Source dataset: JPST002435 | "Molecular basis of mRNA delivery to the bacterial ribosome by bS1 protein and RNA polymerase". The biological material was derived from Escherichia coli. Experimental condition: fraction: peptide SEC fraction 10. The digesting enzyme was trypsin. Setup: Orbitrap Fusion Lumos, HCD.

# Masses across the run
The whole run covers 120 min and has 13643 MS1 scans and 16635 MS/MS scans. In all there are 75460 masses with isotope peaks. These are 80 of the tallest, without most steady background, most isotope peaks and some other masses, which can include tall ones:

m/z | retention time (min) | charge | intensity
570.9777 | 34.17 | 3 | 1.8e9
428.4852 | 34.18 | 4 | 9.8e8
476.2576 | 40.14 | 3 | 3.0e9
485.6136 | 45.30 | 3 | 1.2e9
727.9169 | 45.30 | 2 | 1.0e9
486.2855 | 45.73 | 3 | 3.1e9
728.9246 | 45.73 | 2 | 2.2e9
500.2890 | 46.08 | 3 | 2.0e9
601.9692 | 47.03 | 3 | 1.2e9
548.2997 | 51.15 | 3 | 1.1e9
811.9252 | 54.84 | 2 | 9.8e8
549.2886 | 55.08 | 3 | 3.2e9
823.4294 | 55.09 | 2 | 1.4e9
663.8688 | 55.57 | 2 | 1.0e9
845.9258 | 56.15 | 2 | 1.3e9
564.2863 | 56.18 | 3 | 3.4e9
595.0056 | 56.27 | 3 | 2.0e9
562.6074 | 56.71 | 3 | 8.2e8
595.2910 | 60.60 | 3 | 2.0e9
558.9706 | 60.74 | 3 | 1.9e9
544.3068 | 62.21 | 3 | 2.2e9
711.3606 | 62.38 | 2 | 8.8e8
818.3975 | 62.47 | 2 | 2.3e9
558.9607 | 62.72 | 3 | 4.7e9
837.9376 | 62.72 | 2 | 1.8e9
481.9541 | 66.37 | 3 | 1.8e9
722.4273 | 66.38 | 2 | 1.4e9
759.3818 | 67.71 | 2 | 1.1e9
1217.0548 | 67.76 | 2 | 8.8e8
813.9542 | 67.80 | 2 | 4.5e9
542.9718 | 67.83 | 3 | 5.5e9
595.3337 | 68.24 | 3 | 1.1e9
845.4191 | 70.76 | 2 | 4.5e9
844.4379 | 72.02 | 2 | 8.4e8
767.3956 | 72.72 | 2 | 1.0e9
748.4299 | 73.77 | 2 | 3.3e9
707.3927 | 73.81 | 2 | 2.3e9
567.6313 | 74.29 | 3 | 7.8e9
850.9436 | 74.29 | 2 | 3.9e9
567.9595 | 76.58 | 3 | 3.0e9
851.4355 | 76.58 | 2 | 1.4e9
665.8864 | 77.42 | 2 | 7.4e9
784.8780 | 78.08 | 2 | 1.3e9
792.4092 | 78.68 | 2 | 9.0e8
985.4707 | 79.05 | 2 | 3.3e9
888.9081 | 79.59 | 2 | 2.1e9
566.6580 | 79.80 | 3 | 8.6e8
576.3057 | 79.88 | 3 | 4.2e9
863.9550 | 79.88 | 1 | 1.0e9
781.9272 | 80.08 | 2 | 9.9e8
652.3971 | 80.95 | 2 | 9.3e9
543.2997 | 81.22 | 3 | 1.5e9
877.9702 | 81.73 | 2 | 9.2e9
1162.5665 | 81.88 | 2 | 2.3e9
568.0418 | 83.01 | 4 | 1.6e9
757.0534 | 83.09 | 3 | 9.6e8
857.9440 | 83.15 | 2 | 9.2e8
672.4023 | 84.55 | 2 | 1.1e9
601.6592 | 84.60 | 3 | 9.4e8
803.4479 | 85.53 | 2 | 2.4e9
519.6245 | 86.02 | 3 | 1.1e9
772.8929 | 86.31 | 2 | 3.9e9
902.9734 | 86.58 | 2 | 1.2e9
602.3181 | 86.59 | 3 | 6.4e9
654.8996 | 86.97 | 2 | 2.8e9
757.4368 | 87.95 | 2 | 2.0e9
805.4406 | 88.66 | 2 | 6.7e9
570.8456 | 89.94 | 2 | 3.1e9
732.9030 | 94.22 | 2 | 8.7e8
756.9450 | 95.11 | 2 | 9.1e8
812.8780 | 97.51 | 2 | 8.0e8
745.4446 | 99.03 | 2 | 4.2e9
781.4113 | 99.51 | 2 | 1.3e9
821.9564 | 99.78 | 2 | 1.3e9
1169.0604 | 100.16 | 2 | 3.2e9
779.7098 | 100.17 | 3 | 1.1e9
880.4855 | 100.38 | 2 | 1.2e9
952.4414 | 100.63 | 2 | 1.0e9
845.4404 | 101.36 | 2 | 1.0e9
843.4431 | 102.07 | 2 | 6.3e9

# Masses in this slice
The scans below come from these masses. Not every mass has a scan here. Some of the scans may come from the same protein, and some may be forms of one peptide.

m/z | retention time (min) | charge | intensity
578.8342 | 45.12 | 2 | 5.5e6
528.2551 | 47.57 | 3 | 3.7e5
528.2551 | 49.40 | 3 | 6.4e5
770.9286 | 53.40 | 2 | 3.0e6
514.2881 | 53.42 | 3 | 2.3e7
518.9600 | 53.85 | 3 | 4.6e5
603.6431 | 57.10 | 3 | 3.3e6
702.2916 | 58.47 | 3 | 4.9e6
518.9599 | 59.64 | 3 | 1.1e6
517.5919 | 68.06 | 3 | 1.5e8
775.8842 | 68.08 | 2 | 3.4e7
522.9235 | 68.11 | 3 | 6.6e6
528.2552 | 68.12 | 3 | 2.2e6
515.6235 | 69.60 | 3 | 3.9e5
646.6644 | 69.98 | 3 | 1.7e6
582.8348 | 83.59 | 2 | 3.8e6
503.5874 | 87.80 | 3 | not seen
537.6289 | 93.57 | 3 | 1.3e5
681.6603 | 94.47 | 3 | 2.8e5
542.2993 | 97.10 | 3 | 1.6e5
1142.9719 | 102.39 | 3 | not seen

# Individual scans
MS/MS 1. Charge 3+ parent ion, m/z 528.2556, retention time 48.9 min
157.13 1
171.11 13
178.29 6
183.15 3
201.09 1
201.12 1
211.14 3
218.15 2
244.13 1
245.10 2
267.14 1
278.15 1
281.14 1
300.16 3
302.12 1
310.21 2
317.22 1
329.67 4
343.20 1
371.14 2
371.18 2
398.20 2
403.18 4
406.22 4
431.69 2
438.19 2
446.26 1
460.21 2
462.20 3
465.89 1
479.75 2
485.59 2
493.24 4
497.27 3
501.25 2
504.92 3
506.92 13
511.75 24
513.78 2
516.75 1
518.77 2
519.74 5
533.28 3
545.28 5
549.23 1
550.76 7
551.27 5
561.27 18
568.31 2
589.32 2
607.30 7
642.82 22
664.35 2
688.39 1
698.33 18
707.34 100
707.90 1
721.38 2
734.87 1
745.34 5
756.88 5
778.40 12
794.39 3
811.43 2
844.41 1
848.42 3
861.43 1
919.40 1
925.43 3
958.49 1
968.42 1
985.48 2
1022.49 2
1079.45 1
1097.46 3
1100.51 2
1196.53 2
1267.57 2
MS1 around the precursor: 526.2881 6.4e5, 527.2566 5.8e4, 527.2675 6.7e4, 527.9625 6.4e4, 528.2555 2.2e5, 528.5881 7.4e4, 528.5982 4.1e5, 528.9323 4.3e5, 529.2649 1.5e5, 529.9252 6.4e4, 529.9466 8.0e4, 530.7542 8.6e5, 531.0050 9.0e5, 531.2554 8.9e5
Annotated peaks: 278.15: y2 +MK, 438.19: y3 +C[Carbamidomethyl], 551.27: y4 +L, 664.35: y5 +L, 721.38: y6 +G, 778.40: y7 +G, 925.43: y8 +M[Oxidation], 1022.49: y9 +P, 511.75: y9++, 244.13: b2 +KD, 462.20: b4 +AM[Oxidation], 561.27: b5 +V, 281.14: b5++, 329.67: b6++ +P, 403.18: b7++ +M[Oxidation], 431.69: b8++ +G, 919.40: b9 +G, 460.21: b9++, 516.75: b10++ +L, 861.43: y8-CH4SO, 958.49: y9-CH4SO, 479.75: y9-CH4SO++, 398.20: b4-CH4SO, 497.27: b5-CH4SO, 533.28: a5, 506.92: precursor-CH4SO+++, 302.12: internal PM[Oxidation]G
Possible sequences:
  KDAM[Oxidation]VPM[Oxidation]GGLLC[Carbamidomethyl]MK: 99%
Source protein: Tryptophanase (tnaA, Q8XB34)

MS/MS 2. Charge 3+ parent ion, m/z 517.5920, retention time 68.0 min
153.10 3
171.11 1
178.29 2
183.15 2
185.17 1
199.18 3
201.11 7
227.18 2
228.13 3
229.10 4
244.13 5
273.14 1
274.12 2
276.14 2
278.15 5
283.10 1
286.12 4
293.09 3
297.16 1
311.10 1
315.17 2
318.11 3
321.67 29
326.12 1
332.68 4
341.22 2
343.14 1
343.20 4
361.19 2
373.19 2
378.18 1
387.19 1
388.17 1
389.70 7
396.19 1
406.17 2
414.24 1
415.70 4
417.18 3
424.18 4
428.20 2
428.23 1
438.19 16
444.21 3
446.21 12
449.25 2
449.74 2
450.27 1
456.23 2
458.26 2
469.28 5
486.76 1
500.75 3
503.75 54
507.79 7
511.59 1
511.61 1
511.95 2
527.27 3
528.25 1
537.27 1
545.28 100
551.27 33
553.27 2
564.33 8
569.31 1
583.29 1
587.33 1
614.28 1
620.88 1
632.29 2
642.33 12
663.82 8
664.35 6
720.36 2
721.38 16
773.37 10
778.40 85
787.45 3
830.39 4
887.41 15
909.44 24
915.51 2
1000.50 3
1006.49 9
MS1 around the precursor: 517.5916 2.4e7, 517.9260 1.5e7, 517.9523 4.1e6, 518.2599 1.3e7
Relative to scan 1, this peptide measures about 31.99 Da lighter. Shared peaks include scan 1's b2, y2, y3, y4, y5, y6 and y7. Shifted by that mass, divided by the ion's charge: that scan's b7++ to 387.19, b8++ to 415.70, b9 to 887.41, b9++ to 444.21, b10++ to 500.75.
Annotated peaks: 278.15: y2 +MK, 438.19: y3 +C[Carbamidomethyl], 551.27: y4 +L, 276.14: y4++, 664.35: y5 +L, 332.68: y5++, 721.38: y6 +G, 361.19: y6++, 778.40: y7 +G, 389.70: y7++, 909.44: y8 +M, 1006.49: y9 +P, 503.75: y9++, 244.13: b2 +KD, 315.17: b3 +A, 446.21: b4 +M, 545.28: b5 +V, 273.14: b5++, 642.33: b6 +P, 321.67: b6++, 773.37: b7 +M, 387.19: b7++, 830.39: b8 +G, 415.70: b8++, 887.41: b9 +G, 444.21: b9++, 1000.50: b10 +L, 500.75: b10++, 297.16: b3-H2O, 428.20: b4-H2O, 527.27: b5-H2O, 528.25: b5-NH3, 511.59: precursor-H2O+++, 171.11: internal GL, 199.18: internal LL-CO, 201.11: internal PM-CO, 227.18: internal LL, 228.13: internal GGL, 229.10: internal PM, 274.12: internal LC[Carbamidomethyl], 286.12: internal PMG, 318.11: internal DAM, 341.22: internal GGLL, 343.14: internal PMGG, 417.18: internal DAMV, 456.23: internal PMGGL, 569.31: internal PMGGLL
Possible sequences:
  KDAMVPMGGLLC[Carbamidomethyl]MK: 99%
Source protein: Tryptophanase (tnaA, Q8XB34)

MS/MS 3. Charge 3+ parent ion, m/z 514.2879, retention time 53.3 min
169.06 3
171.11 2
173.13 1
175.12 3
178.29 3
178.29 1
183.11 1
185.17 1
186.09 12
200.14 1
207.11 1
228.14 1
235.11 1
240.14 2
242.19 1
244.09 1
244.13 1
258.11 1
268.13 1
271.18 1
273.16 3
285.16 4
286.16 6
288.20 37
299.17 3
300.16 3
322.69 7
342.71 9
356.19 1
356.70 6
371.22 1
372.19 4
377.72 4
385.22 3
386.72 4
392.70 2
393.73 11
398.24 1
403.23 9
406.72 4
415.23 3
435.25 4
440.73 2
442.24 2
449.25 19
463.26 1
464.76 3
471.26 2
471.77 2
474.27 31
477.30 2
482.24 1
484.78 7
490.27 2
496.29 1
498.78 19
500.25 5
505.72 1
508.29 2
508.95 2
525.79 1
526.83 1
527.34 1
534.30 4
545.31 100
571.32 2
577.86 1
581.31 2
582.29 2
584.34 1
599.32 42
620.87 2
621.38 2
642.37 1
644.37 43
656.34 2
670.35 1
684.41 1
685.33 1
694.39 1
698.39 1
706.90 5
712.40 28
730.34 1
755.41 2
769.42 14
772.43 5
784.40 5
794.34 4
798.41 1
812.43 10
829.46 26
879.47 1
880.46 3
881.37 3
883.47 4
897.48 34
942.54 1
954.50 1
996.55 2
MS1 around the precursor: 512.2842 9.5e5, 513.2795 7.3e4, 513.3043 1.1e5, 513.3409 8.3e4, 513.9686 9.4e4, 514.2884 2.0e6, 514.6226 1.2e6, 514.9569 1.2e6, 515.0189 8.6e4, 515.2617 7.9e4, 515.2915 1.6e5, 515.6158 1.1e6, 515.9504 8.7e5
Annotated peaks: 175.12: y1 +R, 288.20: y2 +L, 403.23: y3 +D, 474.27: y4 +A, 545.31: y5 +A, 273.16: y5++, 644.37: y6 +V, 322.69: y6++, 772.43: y7 +Q, 386.72: y7++, 829.46: y8 +G, 415.23: y8++, 942.54: y9 +I, 471.77: y9++, 706.90: y13++, 244.09: b3 +GAD, 372.19: b4 +K, 500.25: b5 +Q, 599.32: b6 +V, 300.16: b6++, 712.40: b7 +I, 356.70: b7++, 769.42: b8 +G, 385.22: b8++, 897.48: b9 +Q, 449.25: b9++, 996.55: b10 +V, 498.78: b10++, 534.30: b11++ +A, 271.18: y2-NH3, 755.41: y7-NH3, 377.72: y7-H2O++, 812.43: y8-NH3, 406.72: y8-NH3++, 463.26: y9-NH3++, 698.39: y13-NH3++, 482.24: b5-H2O, 581.31: b6-H2O, 582.29: b6-NH3, 694.39: b7-H2O, 879.47: b9-H2O, 880.46: b9-NH3, 440.73: b9-NH3++, 490.27: b10-NH3++, 525.79: b11-NH3++, 571.32: a6, 684.41: a7, 508.29: precursor-H2O+++, 171.11: internal IG, 186.09: internal GQ, 200.14: internal QV-CO, 228.14: internal QV, 244.13: internal DK, 258.11: internal AAD, 285.16: internal GQV, 299.17: internal IGQ, 356.19: internal GQVA, 398.24: internal QVIG, 471.26: internal DKQV
Possible sequences:
  GADKQVIGQVAADLR: 99%
Source protein: Large ribosomal subunit protein uL6 (rplF, P0AG57)

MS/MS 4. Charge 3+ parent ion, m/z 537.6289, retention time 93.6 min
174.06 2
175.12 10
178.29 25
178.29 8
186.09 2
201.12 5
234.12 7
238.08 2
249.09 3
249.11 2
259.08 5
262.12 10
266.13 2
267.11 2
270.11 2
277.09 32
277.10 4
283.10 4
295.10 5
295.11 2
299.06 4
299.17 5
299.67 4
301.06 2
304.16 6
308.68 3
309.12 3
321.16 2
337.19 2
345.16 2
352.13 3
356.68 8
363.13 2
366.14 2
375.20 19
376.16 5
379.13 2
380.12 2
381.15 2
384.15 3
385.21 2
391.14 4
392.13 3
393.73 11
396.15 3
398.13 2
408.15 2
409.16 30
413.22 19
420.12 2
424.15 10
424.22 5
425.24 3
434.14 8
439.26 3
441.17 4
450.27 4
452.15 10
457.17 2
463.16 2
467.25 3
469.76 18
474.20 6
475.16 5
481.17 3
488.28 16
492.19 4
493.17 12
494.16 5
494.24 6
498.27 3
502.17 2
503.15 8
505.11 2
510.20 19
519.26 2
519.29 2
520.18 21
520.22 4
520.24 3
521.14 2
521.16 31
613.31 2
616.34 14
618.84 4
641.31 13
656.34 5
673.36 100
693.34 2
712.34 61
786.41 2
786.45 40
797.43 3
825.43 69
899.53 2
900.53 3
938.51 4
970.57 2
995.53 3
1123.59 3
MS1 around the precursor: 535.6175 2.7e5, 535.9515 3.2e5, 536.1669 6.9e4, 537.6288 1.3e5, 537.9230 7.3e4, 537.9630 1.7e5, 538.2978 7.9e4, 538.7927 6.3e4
Annotated peaks: 175.12: y1 +R, 304.16: y2 +E, 375.20: y3 +A, 488.28: y4 +L, 616.34: y5 +Q, 308.68: y5++, 673.36: y6 +G, 337.19: y6++, 786.45: y7 +L, 393.73: y7++, 899.53: y8 +I, 450.27: y8++, 970.57: y9 +A, 266.13: b2 +HQ, 381.15: b3 +D, 494.24: b4 +L, 641.31: b5 +F, 321.16: b5++, 712.34: b6 +A, 356.68: b6++, 825.43: b7 +I, 413.22: b7++, 938.51: b8 +L, 469.76: b8++, 995.53: b9 +G, 498.27: b9++, 1123.59: b10 +Q, 618.84: b11++ +L, 299.67: y5-H2O++, 656.34: y6-NH3, 385.21: y7-NH3++, 613.31: a5, 797.43: a7, 186.09: internal GQ, 299.17: internal LGQ
Possible sequences:
  HQDLFAILGQLAER: 99%
Source protein: Metalloprotease TldD (tldD, P0AGG8)

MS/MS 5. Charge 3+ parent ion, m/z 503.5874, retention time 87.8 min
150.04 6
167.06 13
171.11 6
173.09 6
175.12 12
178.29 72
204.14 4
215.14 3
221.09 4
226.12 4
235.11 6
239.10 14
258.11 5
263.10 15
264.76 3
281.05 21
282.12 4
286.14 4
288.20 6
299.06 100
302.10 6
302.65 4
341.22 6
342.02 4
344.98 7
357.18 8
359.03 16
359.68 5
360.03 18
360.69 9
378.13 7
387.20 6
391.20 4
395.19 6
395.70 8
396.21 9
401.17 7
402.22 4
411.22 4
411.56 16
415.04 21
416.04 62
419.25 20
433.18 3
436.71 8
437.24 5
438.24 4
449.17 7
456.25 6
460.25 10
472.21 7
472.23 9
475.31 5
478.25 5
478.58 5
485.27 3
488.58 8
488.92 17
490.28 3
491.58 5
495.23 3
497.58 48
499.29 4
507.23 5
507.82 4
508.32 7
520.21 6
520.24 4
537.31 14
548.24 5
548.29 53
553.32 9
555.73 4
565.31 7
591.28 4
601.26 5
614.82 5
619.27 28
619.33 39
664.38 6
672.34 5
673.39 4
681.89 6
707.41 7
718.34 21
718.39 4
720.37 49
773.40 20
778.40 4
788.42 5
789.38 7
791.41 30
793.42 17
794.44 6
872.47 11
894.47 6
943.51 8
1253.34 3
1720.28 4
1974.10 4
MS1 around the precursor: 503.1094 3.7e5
Annotated peaks: 175.12: y1 +R, 288.20: y2 +L, 419.25: y3 +M, 548.29: y4 +E, 619.33: y5 +A, 720.37: y6 +T, 360.69: y6++, 791.41: y7 +A, 396.21: y7++, 263.10: b2 +FD, 378.13: b3 +D, 449.17: b4 +A, 548.24: b5 +V, 619.27: b6 +A, 718.34: b7 +V, 789.38: b8 +A, 402.22: y3-NH3, 773.40: y7-H2O, 387.20: y7-H2O++, 872.47: y8-H2O, 943.51: y9-H2O, 614.82: y12-H2O++, 672.34: y13-H2O++, 601.26: b6-H2O, 235.11: a2, 520.24: a5, 591.28: a6, 497.58: precursor-H2O+++, 286.14: internal DAV, 302.10: internal DDA, 341.22: internal AVAV, 357.18: internal DAVA, 401.17: internal DDAV, 433.18: internal TAEM
Possible sequences:
  FDDAVAVATAEMLR: 99%
Source protein: ATP-dependent RNA helicase HrpB (hrpB, P37024)

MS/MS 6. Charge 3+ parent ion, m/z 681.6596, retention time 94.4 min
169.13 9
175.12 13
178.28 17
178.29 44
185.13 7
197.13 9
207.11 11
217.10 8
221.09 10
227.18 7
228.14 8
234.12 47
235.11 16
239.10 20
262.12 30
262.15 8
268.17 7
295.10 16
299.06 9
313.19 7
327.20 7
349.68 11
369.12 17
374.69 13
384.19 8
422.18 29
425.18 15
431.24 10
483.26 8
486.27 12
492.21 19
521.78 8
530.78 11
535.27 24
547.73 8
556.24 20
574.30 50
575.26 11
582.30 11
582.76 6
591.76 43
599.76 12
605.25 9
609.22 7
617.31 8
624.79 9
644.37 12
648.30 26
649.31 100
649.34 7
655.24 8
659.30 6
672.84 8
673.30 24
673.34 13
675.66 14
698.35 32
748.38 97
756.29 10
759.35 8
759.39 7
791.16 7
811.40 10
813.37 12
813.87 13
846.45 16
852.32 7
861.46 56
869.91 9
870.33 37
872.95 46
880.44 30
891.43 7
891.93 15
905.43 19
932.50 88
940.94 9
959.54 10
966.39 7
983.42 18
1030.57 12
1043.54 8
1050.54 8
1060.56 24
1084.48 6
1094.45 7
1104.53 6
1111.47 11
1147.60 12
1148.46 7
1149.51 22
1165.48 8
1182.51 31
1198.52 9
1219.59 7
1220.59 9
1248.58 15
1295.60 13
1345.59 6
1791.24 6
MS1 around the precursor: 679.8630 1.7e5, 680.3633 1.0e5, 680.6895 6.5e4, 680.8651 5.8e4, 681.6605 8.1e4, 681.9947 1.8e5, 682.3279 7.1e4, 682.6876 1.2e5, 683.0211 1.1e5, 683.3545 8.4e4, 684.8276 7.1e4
Annotated peaks: 175.12: y1 +R, 262.15: y2 +S, 422.18: y3 +C[Carbamidomethyl], 535.27: y4 +L, 649.31: y5 +N, 748.38: y6 +V, 374.69: y6++, 861.46: y7 +L, 431.24: y7++, 932.50: y8 +A, 1060.56: y9 +Q, 530.78: y9++, 891.43: y15++, 262.12: b2 +NF, 425.18: b3 +Y, 655.24: b5 +DD, 756.29: b6 +T, 870.33: b7 +N, 983.42: b8 +L, 1111.47: b9 +Q, 1182.51: b10 +A, 1295.60: b11 +L, 1043.54: y9-NH3, 521.78: y9-H2O++, 852.32: b7-H2O, 966.39: b8-NH3, 1094.45: b9-NH3, 1165.48: b10-NH3, 234.12: a2, 675.66: precursor-H2O+++, 185.13: internal AL, 228.14: internal NL, 313.19: internal LQA, 327.20: internal LVN, 891.93: y15++ 13C
Possible sequences:
  NFYDDTNLQALVNLC[Carbamidomethyl]SR: 99%
Source protein: Stationary phase-inducible protein CsiE (csiE, P54901)

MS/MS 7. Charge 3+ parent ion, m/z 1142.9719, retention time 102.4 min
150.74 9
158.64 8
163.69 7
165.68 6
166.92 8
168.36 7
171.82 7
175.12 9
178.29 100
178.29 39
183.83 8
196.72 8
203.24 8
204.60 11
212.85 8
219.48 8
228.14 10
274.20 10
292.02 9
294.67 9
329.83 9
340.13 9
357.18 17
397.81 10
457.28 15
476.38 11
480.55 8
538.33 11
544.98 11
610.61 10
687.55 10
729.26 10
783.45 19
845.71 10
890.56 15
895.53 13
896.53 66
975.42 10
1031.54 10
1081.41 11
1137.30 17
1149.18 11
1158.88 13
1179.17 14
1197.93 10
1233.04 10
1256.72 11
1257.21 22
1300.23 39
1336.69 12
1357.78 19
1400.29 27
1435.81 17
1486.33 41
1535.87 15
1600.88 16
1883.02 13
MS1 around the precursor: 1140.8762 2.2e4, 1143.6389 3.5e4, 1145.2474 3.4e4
Annotated peaks: 175.12: y1 +R, 1256.72: y24++, 1300.23: y25++ +S, 1400.29: y27++ +SL, 1435.81: y28++ +A, 1486.33: y29++ +T, 1535.87: y30++ +V, 228.14: b2 +VQ, 357.18: b3 +E, 1137.30: precursor-NH3+++, 1257.21: y24++ 13C
Possible sequences:
  VQEVTASLSGVYELILVAATDGTLAADVRPLVR: 90%
Source protein: Metalloprotease TldD (tldD, P0AGG8)

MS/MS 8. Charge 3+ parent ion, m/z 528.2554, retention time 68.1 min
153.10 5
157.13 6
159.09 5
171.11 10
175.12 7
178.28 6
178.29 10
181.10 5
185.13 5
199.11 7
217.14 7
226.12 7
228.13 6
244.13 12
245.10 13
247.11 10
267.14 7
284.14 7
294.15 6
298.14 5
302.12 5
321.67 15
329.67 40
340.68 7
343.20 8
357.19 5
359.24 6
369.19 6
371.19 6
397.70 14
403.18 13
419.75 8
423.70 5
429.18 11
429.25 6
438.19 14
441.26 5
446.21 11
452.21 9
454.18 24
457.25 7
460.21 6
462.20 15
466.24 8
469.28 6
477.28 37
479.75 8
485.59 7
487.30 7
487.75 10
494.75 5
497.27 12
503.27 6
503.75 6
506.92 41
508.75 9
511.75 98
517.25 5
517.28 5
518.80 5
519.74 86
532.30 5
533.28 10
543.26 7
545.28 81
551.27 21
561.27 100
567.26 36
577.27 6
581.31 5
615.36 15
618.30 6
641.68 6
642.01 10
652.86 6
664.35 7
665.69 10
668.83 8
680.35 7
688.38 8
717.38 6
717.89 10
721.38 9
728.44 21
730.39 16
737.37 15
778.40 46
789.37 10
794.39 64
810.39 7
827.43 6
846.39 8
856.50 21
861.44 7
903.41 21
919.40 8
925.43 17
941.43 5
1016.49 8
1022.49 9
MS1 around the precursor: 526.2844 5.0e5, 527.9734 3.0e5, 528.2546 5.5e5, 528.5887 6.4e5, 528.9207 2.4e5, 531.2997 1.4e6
Same precursor as scan 1, but 19 min later. A modification may sit on another residue here, which would move the fragments between the two sites. Shared peaks include scan 1's b2, b4, b5, b6++, y8, y9 and y9++.
Annotated peaks: 294.15: y2 +M[Oxidation]K, 454.18: y3 +C[Carbamidomethyl], 567.26: y4 +L, 284.14: y4++, 680.35: y5 +L, 340.68: y5++, 737.37: y6 +G, 369.19: y6++, 794.39: y7 +G, 397.70: y7++, 925.43: y8 +M, 1022.49: y9 +P, 511.75: y9++, 244.13: b2 +KD, 462.20: b4 +AM[Oxidation], 561.27: b5 +V, 329.67: b6++ +P, 789.37: b7 +M, 846.39: b8 +G, 423.70: b8++, 903.41: b9 +G, 452.21: b9++, 1016.49: b10 +L, 508.75: b10++, 503.27: y4-CH4SO, 730.39: y7-CH4SO, 861.44: y8-CH4SO, 479.75: y9-CH4SO++, 226.12: b2-H2O, 298.14: b3-NH3, 497.27: b5-CH4SO, 543.26: b5-H2O, 533.28: a5, 506.92: precursor-CH4SO+++, 228.13: internal GGL
Possible sequences:
  KDAM[Oxidation]VPMGGLLC[Carbamidomethyl]M[Oxidation]K: 95%
Source protein: Tryptophanase (tnaA, Q8XB34)

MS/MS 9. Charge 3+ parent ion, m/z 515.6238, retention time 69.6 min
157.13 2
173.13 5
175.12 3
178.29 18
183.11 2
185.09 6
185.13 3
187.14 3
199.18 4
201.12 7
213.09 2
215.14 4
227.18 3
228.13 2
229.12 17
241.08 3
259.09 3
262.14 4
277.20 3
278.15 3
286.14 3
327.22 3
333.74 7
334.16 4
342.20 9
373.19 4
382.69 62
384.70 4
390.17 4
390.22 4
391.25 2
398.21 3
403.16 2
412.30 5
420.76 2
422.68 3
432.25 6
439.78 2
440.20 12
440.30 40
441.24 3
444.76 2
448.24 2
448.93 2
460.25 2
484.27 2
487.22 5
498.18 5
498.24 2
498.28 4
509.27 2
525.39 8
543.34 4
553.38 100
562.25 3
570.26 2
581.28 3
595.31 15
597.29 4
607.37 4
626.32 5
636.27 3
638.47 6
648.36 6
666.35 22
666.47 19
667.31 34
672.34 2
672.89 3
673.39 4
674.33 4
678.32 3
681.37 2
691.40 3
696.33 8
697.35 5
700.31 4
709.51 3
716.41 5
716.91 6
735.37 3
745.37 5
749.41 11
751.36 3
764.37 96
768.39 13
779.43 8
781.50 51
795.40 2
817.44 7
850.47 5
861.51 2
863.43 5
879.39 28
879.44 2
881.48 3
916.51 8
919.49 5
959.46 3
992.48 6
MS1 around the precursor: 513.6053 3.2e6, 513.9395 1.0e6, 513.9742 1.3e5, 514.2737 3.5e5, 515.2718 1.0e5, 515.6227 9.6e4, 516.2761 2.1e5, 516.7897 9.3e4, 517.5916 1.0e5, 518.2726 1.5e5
Annotated peaks: 278.15: y2 +MK, 570.26: y4 +YE, 667.31: y5 +P, 334.16: y5++, 764.37: y6 +P, 382.69: y6++, 879.39: y7 +D, 440.20: y7++, 992.48: y8 +I, 327.22: b3 +RGL, 440.30: b4 +I, 553.38: b5 +L, 277.20: b5++, 666.47: b6 +I, 333.74: b6++, 781.50: b7 +D, 391.25: b7++, 439.78: b8++ +P, 390.17: y3-NH3, 412.30: a4, 525.39: a5, 638.47: a6, 185.09: internal DP-CO, 199.18: internal LI-CO, 201.12: internal ID-CO, 213.09: internal DP, 227.18: internal LI, 229.12: internal ID, 342.20: internal LID, 487.22: internal PPYE
Possible sequences:
  RGLILIDPPYEMK: 99%
Source protein: Ribosomal RNA large subunit methyltransferase J (rlmJ, P37634)

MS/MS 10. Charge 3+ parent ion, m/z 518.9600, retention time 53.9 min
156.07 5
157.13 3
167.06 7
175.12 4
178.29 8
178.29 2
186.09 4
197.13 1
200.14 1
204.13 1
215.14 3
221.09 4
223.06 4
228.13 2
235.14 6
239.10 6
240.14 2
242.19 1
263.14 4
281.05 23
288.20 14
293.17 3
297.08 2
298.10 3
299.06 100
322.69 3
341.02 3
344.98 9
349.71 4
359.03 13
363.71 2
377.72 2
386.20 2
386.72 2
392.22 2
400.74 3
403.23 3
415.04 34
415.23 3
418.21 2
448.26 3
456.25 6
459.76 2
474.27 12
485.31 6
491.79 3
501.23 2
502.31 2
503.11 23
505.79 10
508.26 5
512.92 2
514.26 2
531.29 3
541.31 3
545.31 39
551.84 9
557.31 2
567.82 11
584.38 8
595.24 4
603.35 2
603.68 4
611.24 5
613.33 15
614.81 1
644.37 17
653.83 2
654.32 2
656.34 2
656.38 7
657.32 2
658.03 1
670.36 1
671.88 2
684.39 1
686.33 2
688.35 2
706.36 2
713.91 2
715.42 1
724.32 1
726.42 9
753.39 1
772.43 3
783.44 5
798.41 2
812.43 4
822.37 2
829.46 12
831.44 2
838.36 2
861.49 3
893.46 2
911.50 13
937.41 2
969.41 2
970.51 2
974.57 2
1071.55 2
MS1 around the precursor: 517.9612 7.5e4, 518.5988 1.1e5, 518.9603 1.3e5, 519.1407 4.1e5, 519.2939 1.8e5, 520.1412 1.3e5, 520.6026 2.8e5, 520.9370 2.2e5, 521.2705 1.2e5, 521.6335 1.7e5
Annotated peaks: no ion series assigned
Possible sequences: unknown

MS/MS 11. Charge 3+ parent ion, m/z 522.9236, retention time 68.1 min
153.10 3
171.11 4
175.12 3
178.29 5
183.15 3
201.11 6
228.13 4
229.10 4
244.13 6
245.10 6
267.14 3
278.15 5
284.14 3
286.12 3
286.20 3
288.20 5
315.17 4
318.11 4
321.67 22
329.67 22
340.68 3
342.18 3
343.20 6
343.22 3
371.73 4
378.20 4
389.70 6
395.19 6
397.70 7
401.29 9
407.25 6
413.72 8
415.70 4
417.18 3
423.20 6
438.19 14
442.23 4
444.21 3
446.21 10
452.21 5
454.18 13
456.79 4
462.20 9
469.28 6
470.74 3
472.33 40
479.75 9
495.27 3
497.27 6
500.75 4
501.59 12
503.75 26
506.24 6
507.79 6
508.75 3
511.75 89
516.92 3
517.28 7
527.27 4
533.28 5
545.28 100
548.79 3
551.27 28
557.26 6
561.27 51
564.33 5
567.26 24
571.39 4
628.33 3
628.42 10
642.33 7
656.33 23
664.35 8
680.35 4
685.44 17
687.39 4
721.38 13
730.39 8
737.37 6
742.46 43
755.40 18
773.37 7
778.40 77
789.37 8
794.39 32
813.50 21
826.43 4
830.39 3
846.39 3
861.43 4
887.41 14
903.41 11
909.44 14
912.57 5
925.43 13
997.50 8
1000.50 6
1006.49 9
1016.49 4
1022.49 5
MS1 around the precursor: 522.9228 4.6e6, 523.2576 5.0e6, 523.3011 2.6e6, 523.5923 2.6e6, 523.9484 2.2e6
Against scan 8, this peptide measures about 16.00 Da lighter. The peaks in common include scan 8's b8, b9, b9++, b10, b10++, y8, y9 and y9++. Moved by the same mass, divided by the ion's charge: scan 8's b4 to 446.21, b5 to 545.28, b6++ to 321.67, y2 to 278.15, y3 to 438.19.
Annotated peaks: 278.15: y2 +MK, 438.19: y3 +C[Carbamidomethyl], 551.27: y4 +L, 664.35: y5 +L, 721.38: y6 +G, 778.40: y7 +G, 389.70: y7++, 925.43: y8 +M[Oxidation], 1022.49: y9 +P, 511.75: y9++, 244.13: b2 +KD, 315.17: b3 +A, 446.21: b4 +M, 545.28: b5 +V, 642.33: b6 +P, 321.67: b6++, 789.37: b7 +M[Oxidation], 395.19: b7++, 846.39: b8 +G, 903.41: b9 +G, 452.21: b9++, 1016.49: b10 +L, 508.75: b10++, 861.43: y8-CH4SO, 479.75: y9-CH4SO++, 527.27: b5-H2O, 517.28: a5, 501.59: precursor-CH4SO+++, 516.92: precursor-H2O+++, 171.11: internal GL, 228.13: internal GGL, 245.10: internal PM[Oxidation], 318.11: internal DAM, 417.18: internal DAMV
Possible sequences:
  KDAMVPM[Oxidation]GGLLC[Carbamidomethyl]MK: 80%
  KDAMVPMGGLLC[Carbamidomethyl]M[Oxidation]K: 20%
Source protein: Tryptophanase (tnaA, Q8XB34)

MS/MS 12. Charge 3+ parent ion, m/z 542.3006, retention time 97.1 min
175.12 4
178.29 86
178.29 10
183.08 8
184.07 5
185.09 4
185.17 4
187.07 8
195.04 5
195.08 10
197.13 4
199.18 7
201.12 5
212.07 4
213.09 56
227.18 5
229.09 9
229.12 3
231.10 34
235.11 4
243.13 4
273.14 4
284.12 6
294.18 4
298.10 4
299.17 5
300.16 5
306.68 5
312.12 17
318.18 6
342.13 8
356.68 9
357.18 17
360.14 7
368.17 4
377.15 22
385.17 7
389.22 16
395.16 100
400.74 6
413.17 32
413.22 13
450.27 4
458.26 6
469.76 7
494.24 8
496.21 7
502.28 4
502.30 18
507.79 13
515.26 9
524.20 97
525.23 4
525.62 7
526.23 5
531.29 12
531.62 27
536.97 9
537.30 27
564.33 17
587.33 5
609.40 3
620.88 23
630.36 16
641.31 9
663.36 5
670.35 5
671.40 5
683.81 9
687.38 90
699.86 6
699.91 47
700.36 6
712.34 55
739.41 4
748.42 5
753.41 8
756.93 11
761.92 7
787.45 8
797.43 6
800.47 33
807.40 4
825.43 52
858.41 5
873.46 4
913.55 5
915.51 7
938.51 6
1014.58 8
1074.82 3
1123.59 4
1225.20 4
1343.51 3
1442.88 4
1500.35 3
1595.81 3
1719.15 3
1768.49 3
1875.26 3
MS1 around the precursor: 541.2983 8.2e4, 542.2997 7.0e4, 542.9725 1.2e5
Compared with scan 4, the neutral mass is about 14.02 Da heavier. Shared peaks include that scan's b6, b6++, b7, b7++, b8, b8++, b10 and y1. Shifted by that mass: that scan's y2 to 318.18, y3 to 389.22, y4 to 502.30, y5 to 630.36, y6 to 687.38.
Annotated peaks: 175.12: y1 +R, 318.18: y2 +E[Methyl], 389.22: y3 +A, 502.30: y4 +L, 630.36: y5 +Q, 687.38: y6 +G, 800.47: y7 +L, 400.74: y7++, 913.55: y8 +I, 494.24: b4, 641.31: b5 +F, 712.34: b6 +A, 356.68: b6++, 825.43: b7 +I, 413.22: b7++, 938.51: b8 +L, 469.76: b8++, 1123.59: b10 +GQ, 306.68: y5-H2O++, 670.35: y6-NH3, 797.43: a7, 299.17: internal LGQ, 357.18: internal QDL
Possible sequences:
  HQDLFAILGQLAE[Methyl]R: 90%
Source protein: Metalloprotease TldD (tldD, P0AGG8)

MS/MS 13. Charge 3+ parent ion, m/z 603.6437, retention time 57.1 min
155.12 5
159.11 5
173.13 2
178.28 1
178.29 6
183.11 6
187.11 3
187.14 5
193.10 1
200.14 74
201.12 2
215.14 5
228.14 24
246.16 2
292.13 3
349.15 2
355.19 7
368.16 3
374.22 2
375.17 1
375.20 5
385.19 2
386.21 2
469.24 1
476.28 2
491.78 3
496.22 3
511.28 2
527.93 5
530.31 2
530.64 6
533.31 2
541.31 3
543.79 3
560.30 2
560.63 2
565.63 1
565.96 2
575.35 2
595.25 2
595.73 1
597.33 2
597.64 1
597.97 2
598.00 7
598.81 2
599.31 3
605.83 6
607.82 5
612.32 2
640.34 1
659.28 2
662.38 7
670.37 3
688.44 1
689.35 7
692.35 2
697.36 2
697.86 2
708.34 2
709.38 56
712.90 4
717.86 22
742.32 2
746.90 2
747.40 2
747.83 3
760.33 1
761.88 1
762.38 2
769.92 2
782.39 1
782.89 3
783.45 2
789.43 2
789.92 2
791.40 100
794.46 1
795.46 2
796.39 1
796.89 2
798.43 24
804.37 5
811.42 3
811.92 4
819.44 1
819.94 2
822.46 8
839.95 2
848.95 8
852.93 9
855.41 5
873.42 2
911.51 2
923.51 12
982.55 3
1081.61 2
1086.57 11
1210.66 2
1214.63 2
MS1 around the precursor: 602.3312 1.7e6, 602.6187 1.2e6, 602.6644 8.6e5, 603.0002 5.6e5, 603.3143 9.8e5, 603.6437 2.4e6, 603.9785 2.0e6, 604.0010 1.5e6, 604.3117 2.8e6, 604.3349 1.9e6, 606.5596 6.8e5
Annotated peaks: 246.16: y2 +GR[Methyl], 374.22: y3 +Q, 511.28: y4 +H, 612.32: y5 +T, 709.38: y6 +P, 355.19: y6++, 822.46: y7 +I, 923.51: y8 +T, 1086.57: y9 +Y, 543.79: y9++, 1214.63: y10 +Q, 607.82: y10++, 689.35: y11++ +Y, 717.86: y12++ +G, 791.40: y13++ +F, 527.93: y13+++, 565.63: y14+++ +I, 228.14: b2 +NI, 375.20: b3 +F, 782.39: b13++, 692.35: y6-NH3, 598.81: y10-H2O++, 599.31: y10-NH3++, 782.89: y13-NH3++, 200.14: a2, 597.64: precursor-H2O+++, 597.97: precursor-NH3+++, 187.14: internal TI-CO, 215.14: internal TI, 292.13: internal YQ, 349.15: internal GYQ, 368.16: internal FGY, 496.22: internal FGYQ, 565.96: y14+++ 13C
Possible sequences:
  NIFGYQYTIPTHQGR[Methyl]: 90%
Source protein: Tryptophanase (tnaA, Q8XB34)

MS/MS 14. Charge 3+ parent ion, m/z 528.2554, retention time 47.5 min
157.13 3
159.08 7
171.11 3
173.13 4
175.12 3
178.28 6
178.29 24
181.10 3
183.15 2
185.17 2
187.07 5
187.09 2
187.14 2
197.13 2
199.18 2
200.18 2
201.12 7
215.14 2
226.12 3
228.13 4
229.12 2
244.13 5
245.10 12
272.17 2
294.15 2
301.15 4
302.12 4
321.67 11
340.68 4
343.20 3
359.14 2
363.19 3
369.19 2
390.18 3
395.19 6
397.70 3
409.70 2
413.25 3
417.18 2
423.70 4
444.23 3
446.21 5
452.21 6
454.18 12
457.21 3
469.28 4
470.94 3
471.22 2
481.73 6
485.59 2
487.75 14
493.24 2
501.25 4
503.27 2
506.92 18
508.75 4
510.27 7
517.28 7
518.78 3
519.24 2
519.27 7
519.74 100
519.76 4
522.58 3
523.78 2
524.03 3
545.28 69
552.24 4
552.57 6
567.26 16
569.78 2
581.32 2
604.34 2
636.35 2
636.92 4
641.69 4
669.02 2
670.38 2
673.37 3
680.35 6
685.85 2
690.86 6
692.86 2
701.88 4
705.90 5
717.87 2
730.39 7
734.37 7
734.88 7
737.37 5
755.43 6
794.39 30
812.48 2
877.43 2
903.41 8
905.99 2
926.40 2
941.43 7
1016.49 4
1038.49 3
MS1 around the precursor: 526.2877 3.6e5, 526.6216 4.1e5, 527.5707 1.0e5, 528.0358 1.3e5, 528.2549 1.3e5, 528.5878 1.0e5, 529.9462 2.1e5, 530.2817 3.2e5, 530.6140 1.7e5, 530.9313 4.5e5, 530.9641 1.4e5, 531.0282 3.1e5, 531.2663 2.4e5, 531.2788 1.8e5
Same precursor as scan 8, but 21 min earlier. A modification may sit on another residue here, which would move the fragments between the two sites. Shared peaks include scan 8's y3, y4, y5, y5++, y6, y6++, y7 and y7++.
Annotated peaks: 294.15: y2 +M[Oxidation]K, 454.18: y3 +C[Carbamidomethyl], 567.26: y4 +L, 680.35: y5 +L, 340.68: y5++, 737.37: y6 +G, 369.19: y6++, 794.39: y7 +G, 397.70: y7++, 941.43: y8 +M[Oxidation], 471.22: y8++, 1038.49: y9 +P, 519.74: y9++, 244.13: b2 +KD, 446.21: b4 +AM, 545.28: b5 +V, 321.67: b6++ +P, 395.19: b7++ +M[Oxidation], 423.70: b8++ +G, 903.41: b9 +G, 452.21: b9++, 1016.49: b10 +L, 508.75: b10++, 390.18: y3-CH4SO, 503.27: y4-CH4SO, 673.37: y6-CH4SO, 730.39: y7-CH4SO, 877.43: y8-CH4SO, 487.75: y9-CH4SO++, 226.12: b2-H2O, 517.28: a5, 506.92: precursor-CH4SO+++, 522.58: precursor-NH3+++, 159.08: internal DA-CO, 171.11: internal GL, 187.07: internal DA, 197.13: internal VP, 228.13: internal GGL, 245.10: internal PM[Oxidation], 302.12: internal PM[Oxidation]G, 359.14: internal PM[Oxidation]GG, 417.18: internal DAMV, 444.23: internal GLLC[Carbamidomethyl]
Possible sequences:
  KDAMVPM[Oxidation]GGLLC[Carbamidomethyl]M[Oxidation]K: 99%
Source protein: Tryptophanase (tnaA, Q8XB34)

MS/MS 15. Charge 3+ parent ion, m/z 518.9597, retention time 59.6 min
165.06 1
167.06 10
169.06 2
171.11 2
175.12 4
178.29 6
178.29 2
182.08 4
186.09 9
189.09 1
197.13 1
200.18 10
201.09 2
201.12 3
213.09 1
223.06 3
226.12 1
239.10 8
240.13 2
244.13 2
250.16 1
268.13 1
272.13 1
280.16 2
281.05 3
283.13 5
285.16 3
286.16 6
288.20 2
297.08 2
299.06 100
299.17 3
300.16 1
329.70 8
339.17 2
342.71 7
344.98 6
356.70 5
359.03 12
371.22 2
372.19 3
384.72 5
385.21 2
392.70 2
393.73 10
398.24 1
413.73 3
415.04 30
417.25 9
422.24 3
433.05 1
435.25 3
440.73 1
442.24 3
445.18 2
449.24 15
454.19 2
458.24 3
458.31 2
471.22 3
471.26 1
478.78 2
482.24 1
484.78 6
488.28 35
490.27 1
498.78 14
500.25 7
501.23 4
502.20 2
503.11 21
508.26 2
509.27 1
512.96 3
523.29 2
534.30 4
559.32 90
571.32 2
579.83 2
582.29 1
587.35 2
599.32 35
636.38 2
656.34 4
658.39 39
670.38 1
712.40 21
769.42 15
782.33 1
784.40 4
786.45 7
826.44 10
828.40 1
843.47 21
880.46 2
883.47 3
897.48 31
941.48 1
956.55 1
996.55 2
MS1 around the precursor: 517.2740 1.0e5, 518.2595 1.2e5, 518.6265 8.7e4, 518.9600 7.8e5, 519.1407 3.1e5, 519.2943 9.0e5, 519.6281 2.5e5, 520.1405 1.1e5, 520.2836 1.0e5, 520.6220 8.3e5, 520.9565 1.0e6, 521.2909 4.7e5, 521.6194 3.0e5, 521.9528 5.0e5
Annotated peaks: no ion series assigned
Possible sequences: unidentified

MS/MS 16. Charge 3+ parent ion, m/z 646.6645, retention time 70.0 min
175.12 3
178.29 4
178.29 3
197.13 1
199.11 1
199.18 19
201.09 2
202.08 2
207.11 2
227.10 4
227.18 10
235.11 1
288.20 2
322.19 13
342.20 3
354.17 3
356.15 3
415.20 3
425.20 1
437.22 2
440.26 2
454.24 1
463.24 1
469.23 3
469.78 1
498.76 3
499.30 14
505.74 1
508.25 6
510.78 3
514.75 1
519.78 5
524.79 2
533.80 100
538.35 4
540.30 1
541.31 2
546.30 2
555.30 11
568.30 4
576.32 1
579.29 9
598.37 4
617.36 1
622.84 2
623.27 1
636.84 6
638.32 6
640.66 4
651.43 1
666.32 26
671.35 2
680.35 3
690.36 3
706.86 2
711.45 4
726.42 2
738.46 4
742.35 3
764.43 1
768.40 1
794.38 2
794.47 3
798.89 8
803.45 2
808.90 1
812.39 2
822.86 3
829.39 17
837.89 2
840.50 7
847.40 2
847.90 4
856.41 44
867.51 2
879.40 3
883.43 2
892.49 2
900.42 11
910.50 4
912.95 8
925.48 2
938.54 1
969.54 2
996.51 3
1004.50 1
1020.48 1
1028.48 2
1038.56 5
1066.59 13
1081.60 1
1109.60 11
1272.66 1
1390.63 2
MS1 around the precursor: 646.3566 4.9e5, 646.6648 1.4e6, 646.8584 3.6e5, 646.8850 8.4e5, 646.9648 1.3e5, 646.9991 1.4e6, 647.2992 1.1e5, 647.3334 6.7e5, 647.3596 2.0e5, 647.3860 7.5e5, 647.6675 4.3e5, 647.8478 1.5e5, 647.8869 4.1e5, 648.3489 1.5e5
Annotated peaks: 175.12: y1 +R, 322.19: y2 +F, 437.22: y3 +D, 508.25: y4 +A, 579.29: y5 +A, 666.32: y6 +S, 829.39: y7 +Y, 415.20: y7++, 900.42: y8 +A, 1028.48: y9 +Q, 514.75: y9++, 742.35: y13++, 798.89: y14++ +I, 856.41: y15++ +D, 912.95: y16++ +L, 227.18: b2 +LL, 342.20: b3 +D, 726.42: b6 +IRD, 910.50: b8 +PS, 1038.56: b9 +Q, 519.78: b9++, 1109.60: b10 +A, 555.30: b10++, 1272.66: b11 +Y, 636.84: b11++, 680.35: b12++ +S, 808.90: b15++ +AAD, 505.74: y9-H2O++, 847.40: y15-H2O++, 847.90: y15-NH3++, 892.49: b8-H2O, 510.78: b9-H2O++, 546.30: b10-H2O++, 671.35: b12-H2O++, 706.86: b13-H2O++, 199.18: a2, 1081.60: a10, 640.66: precursor-H2O+++, 207.11: internal AY-CO, 235.11: internal AY
Possible sequences:
  LLDIRDPSQAYSAADFR: 99%
Source protein: tRNA dimethylallyltransferase (miaA, Q8XDN3)

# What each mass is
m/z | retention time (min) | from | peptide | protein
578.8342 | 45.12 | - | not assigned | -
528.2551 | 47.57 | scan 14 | KDAMVPM[Oxidation]GGLLC[Carbamidomethyl]M[Oxidation]K | tnaA
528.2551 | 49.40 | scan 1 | KDAM[Oxidation]VPM[Oxidation]GGLLC[Carbamidomethyl]MK | tnaA
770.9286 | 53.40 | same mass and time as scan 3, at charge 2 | GADKQVIGQVAADLR | rplF
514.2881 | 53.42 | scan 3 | GADKQVIGQVAADLR | rplF
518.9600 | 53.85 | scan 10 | not assigned | -
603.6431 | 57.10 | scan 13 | NIFGYQYTIPTHQGR[Methyl] | tnaA
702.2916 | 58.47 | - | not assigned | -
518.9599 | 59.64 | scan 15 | not assigned | -
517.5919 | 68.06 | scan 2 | KDAMVPMGGLLC[Carbamidomethyl]MK | tnaA
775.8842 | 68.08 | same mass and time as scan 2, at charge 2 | KDAMVPMGGLLC[Carbamidomethyl]MK | tnaA
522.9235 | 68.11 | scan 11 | KDAMVPM[Oxidation]GGLLC[Carbamidomethyl]MK (site uncertain) | tnaA
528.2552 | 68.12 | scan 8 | KDAM[Oxidation]VPMGGLLC[Carbamidomethyl]M[Oxidation]K | tnaA
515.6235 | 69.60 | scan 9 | RGLILIDPPYEMK | rlmJ
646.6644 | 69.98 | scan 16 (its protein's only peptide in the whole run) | LLDIRDPSQAYSAADFR | miaA (rests on one peptide)
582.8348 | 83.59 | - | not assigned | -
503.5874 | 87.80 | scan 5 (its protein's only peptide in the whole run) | FDDAVAVATAEMLR | hrpB (rests on one peptide)
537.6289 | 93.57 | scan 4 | HQDLFAILGQLAER | tldD
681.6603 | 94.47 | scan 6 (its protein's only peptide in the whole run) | NFYDDTNLQALVNLC[Carbamidomethyl]SR | csiE (rests on one peptide)
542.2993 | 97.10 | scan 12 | HQDLFAILGQLAE[Methyl]R | tldD
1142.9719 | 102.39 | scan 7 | VQEVTASLSGVYELILVAATDGTLAADVRPLVR | tldD

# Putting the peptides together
- Scans 1, 2, 8, 11, 13 and 14: 2 peptides of Tryptophanase (tnaA, Q8XB34). These scans cover residues 89-103 and 270-283 of its 471 residues.
- Scans 4, 7 and 12: 2 peptides of Metalloprotease TldD (tldD, P0AGG8). These scans cover residues 18-31 and 152-184 of its 481 residues.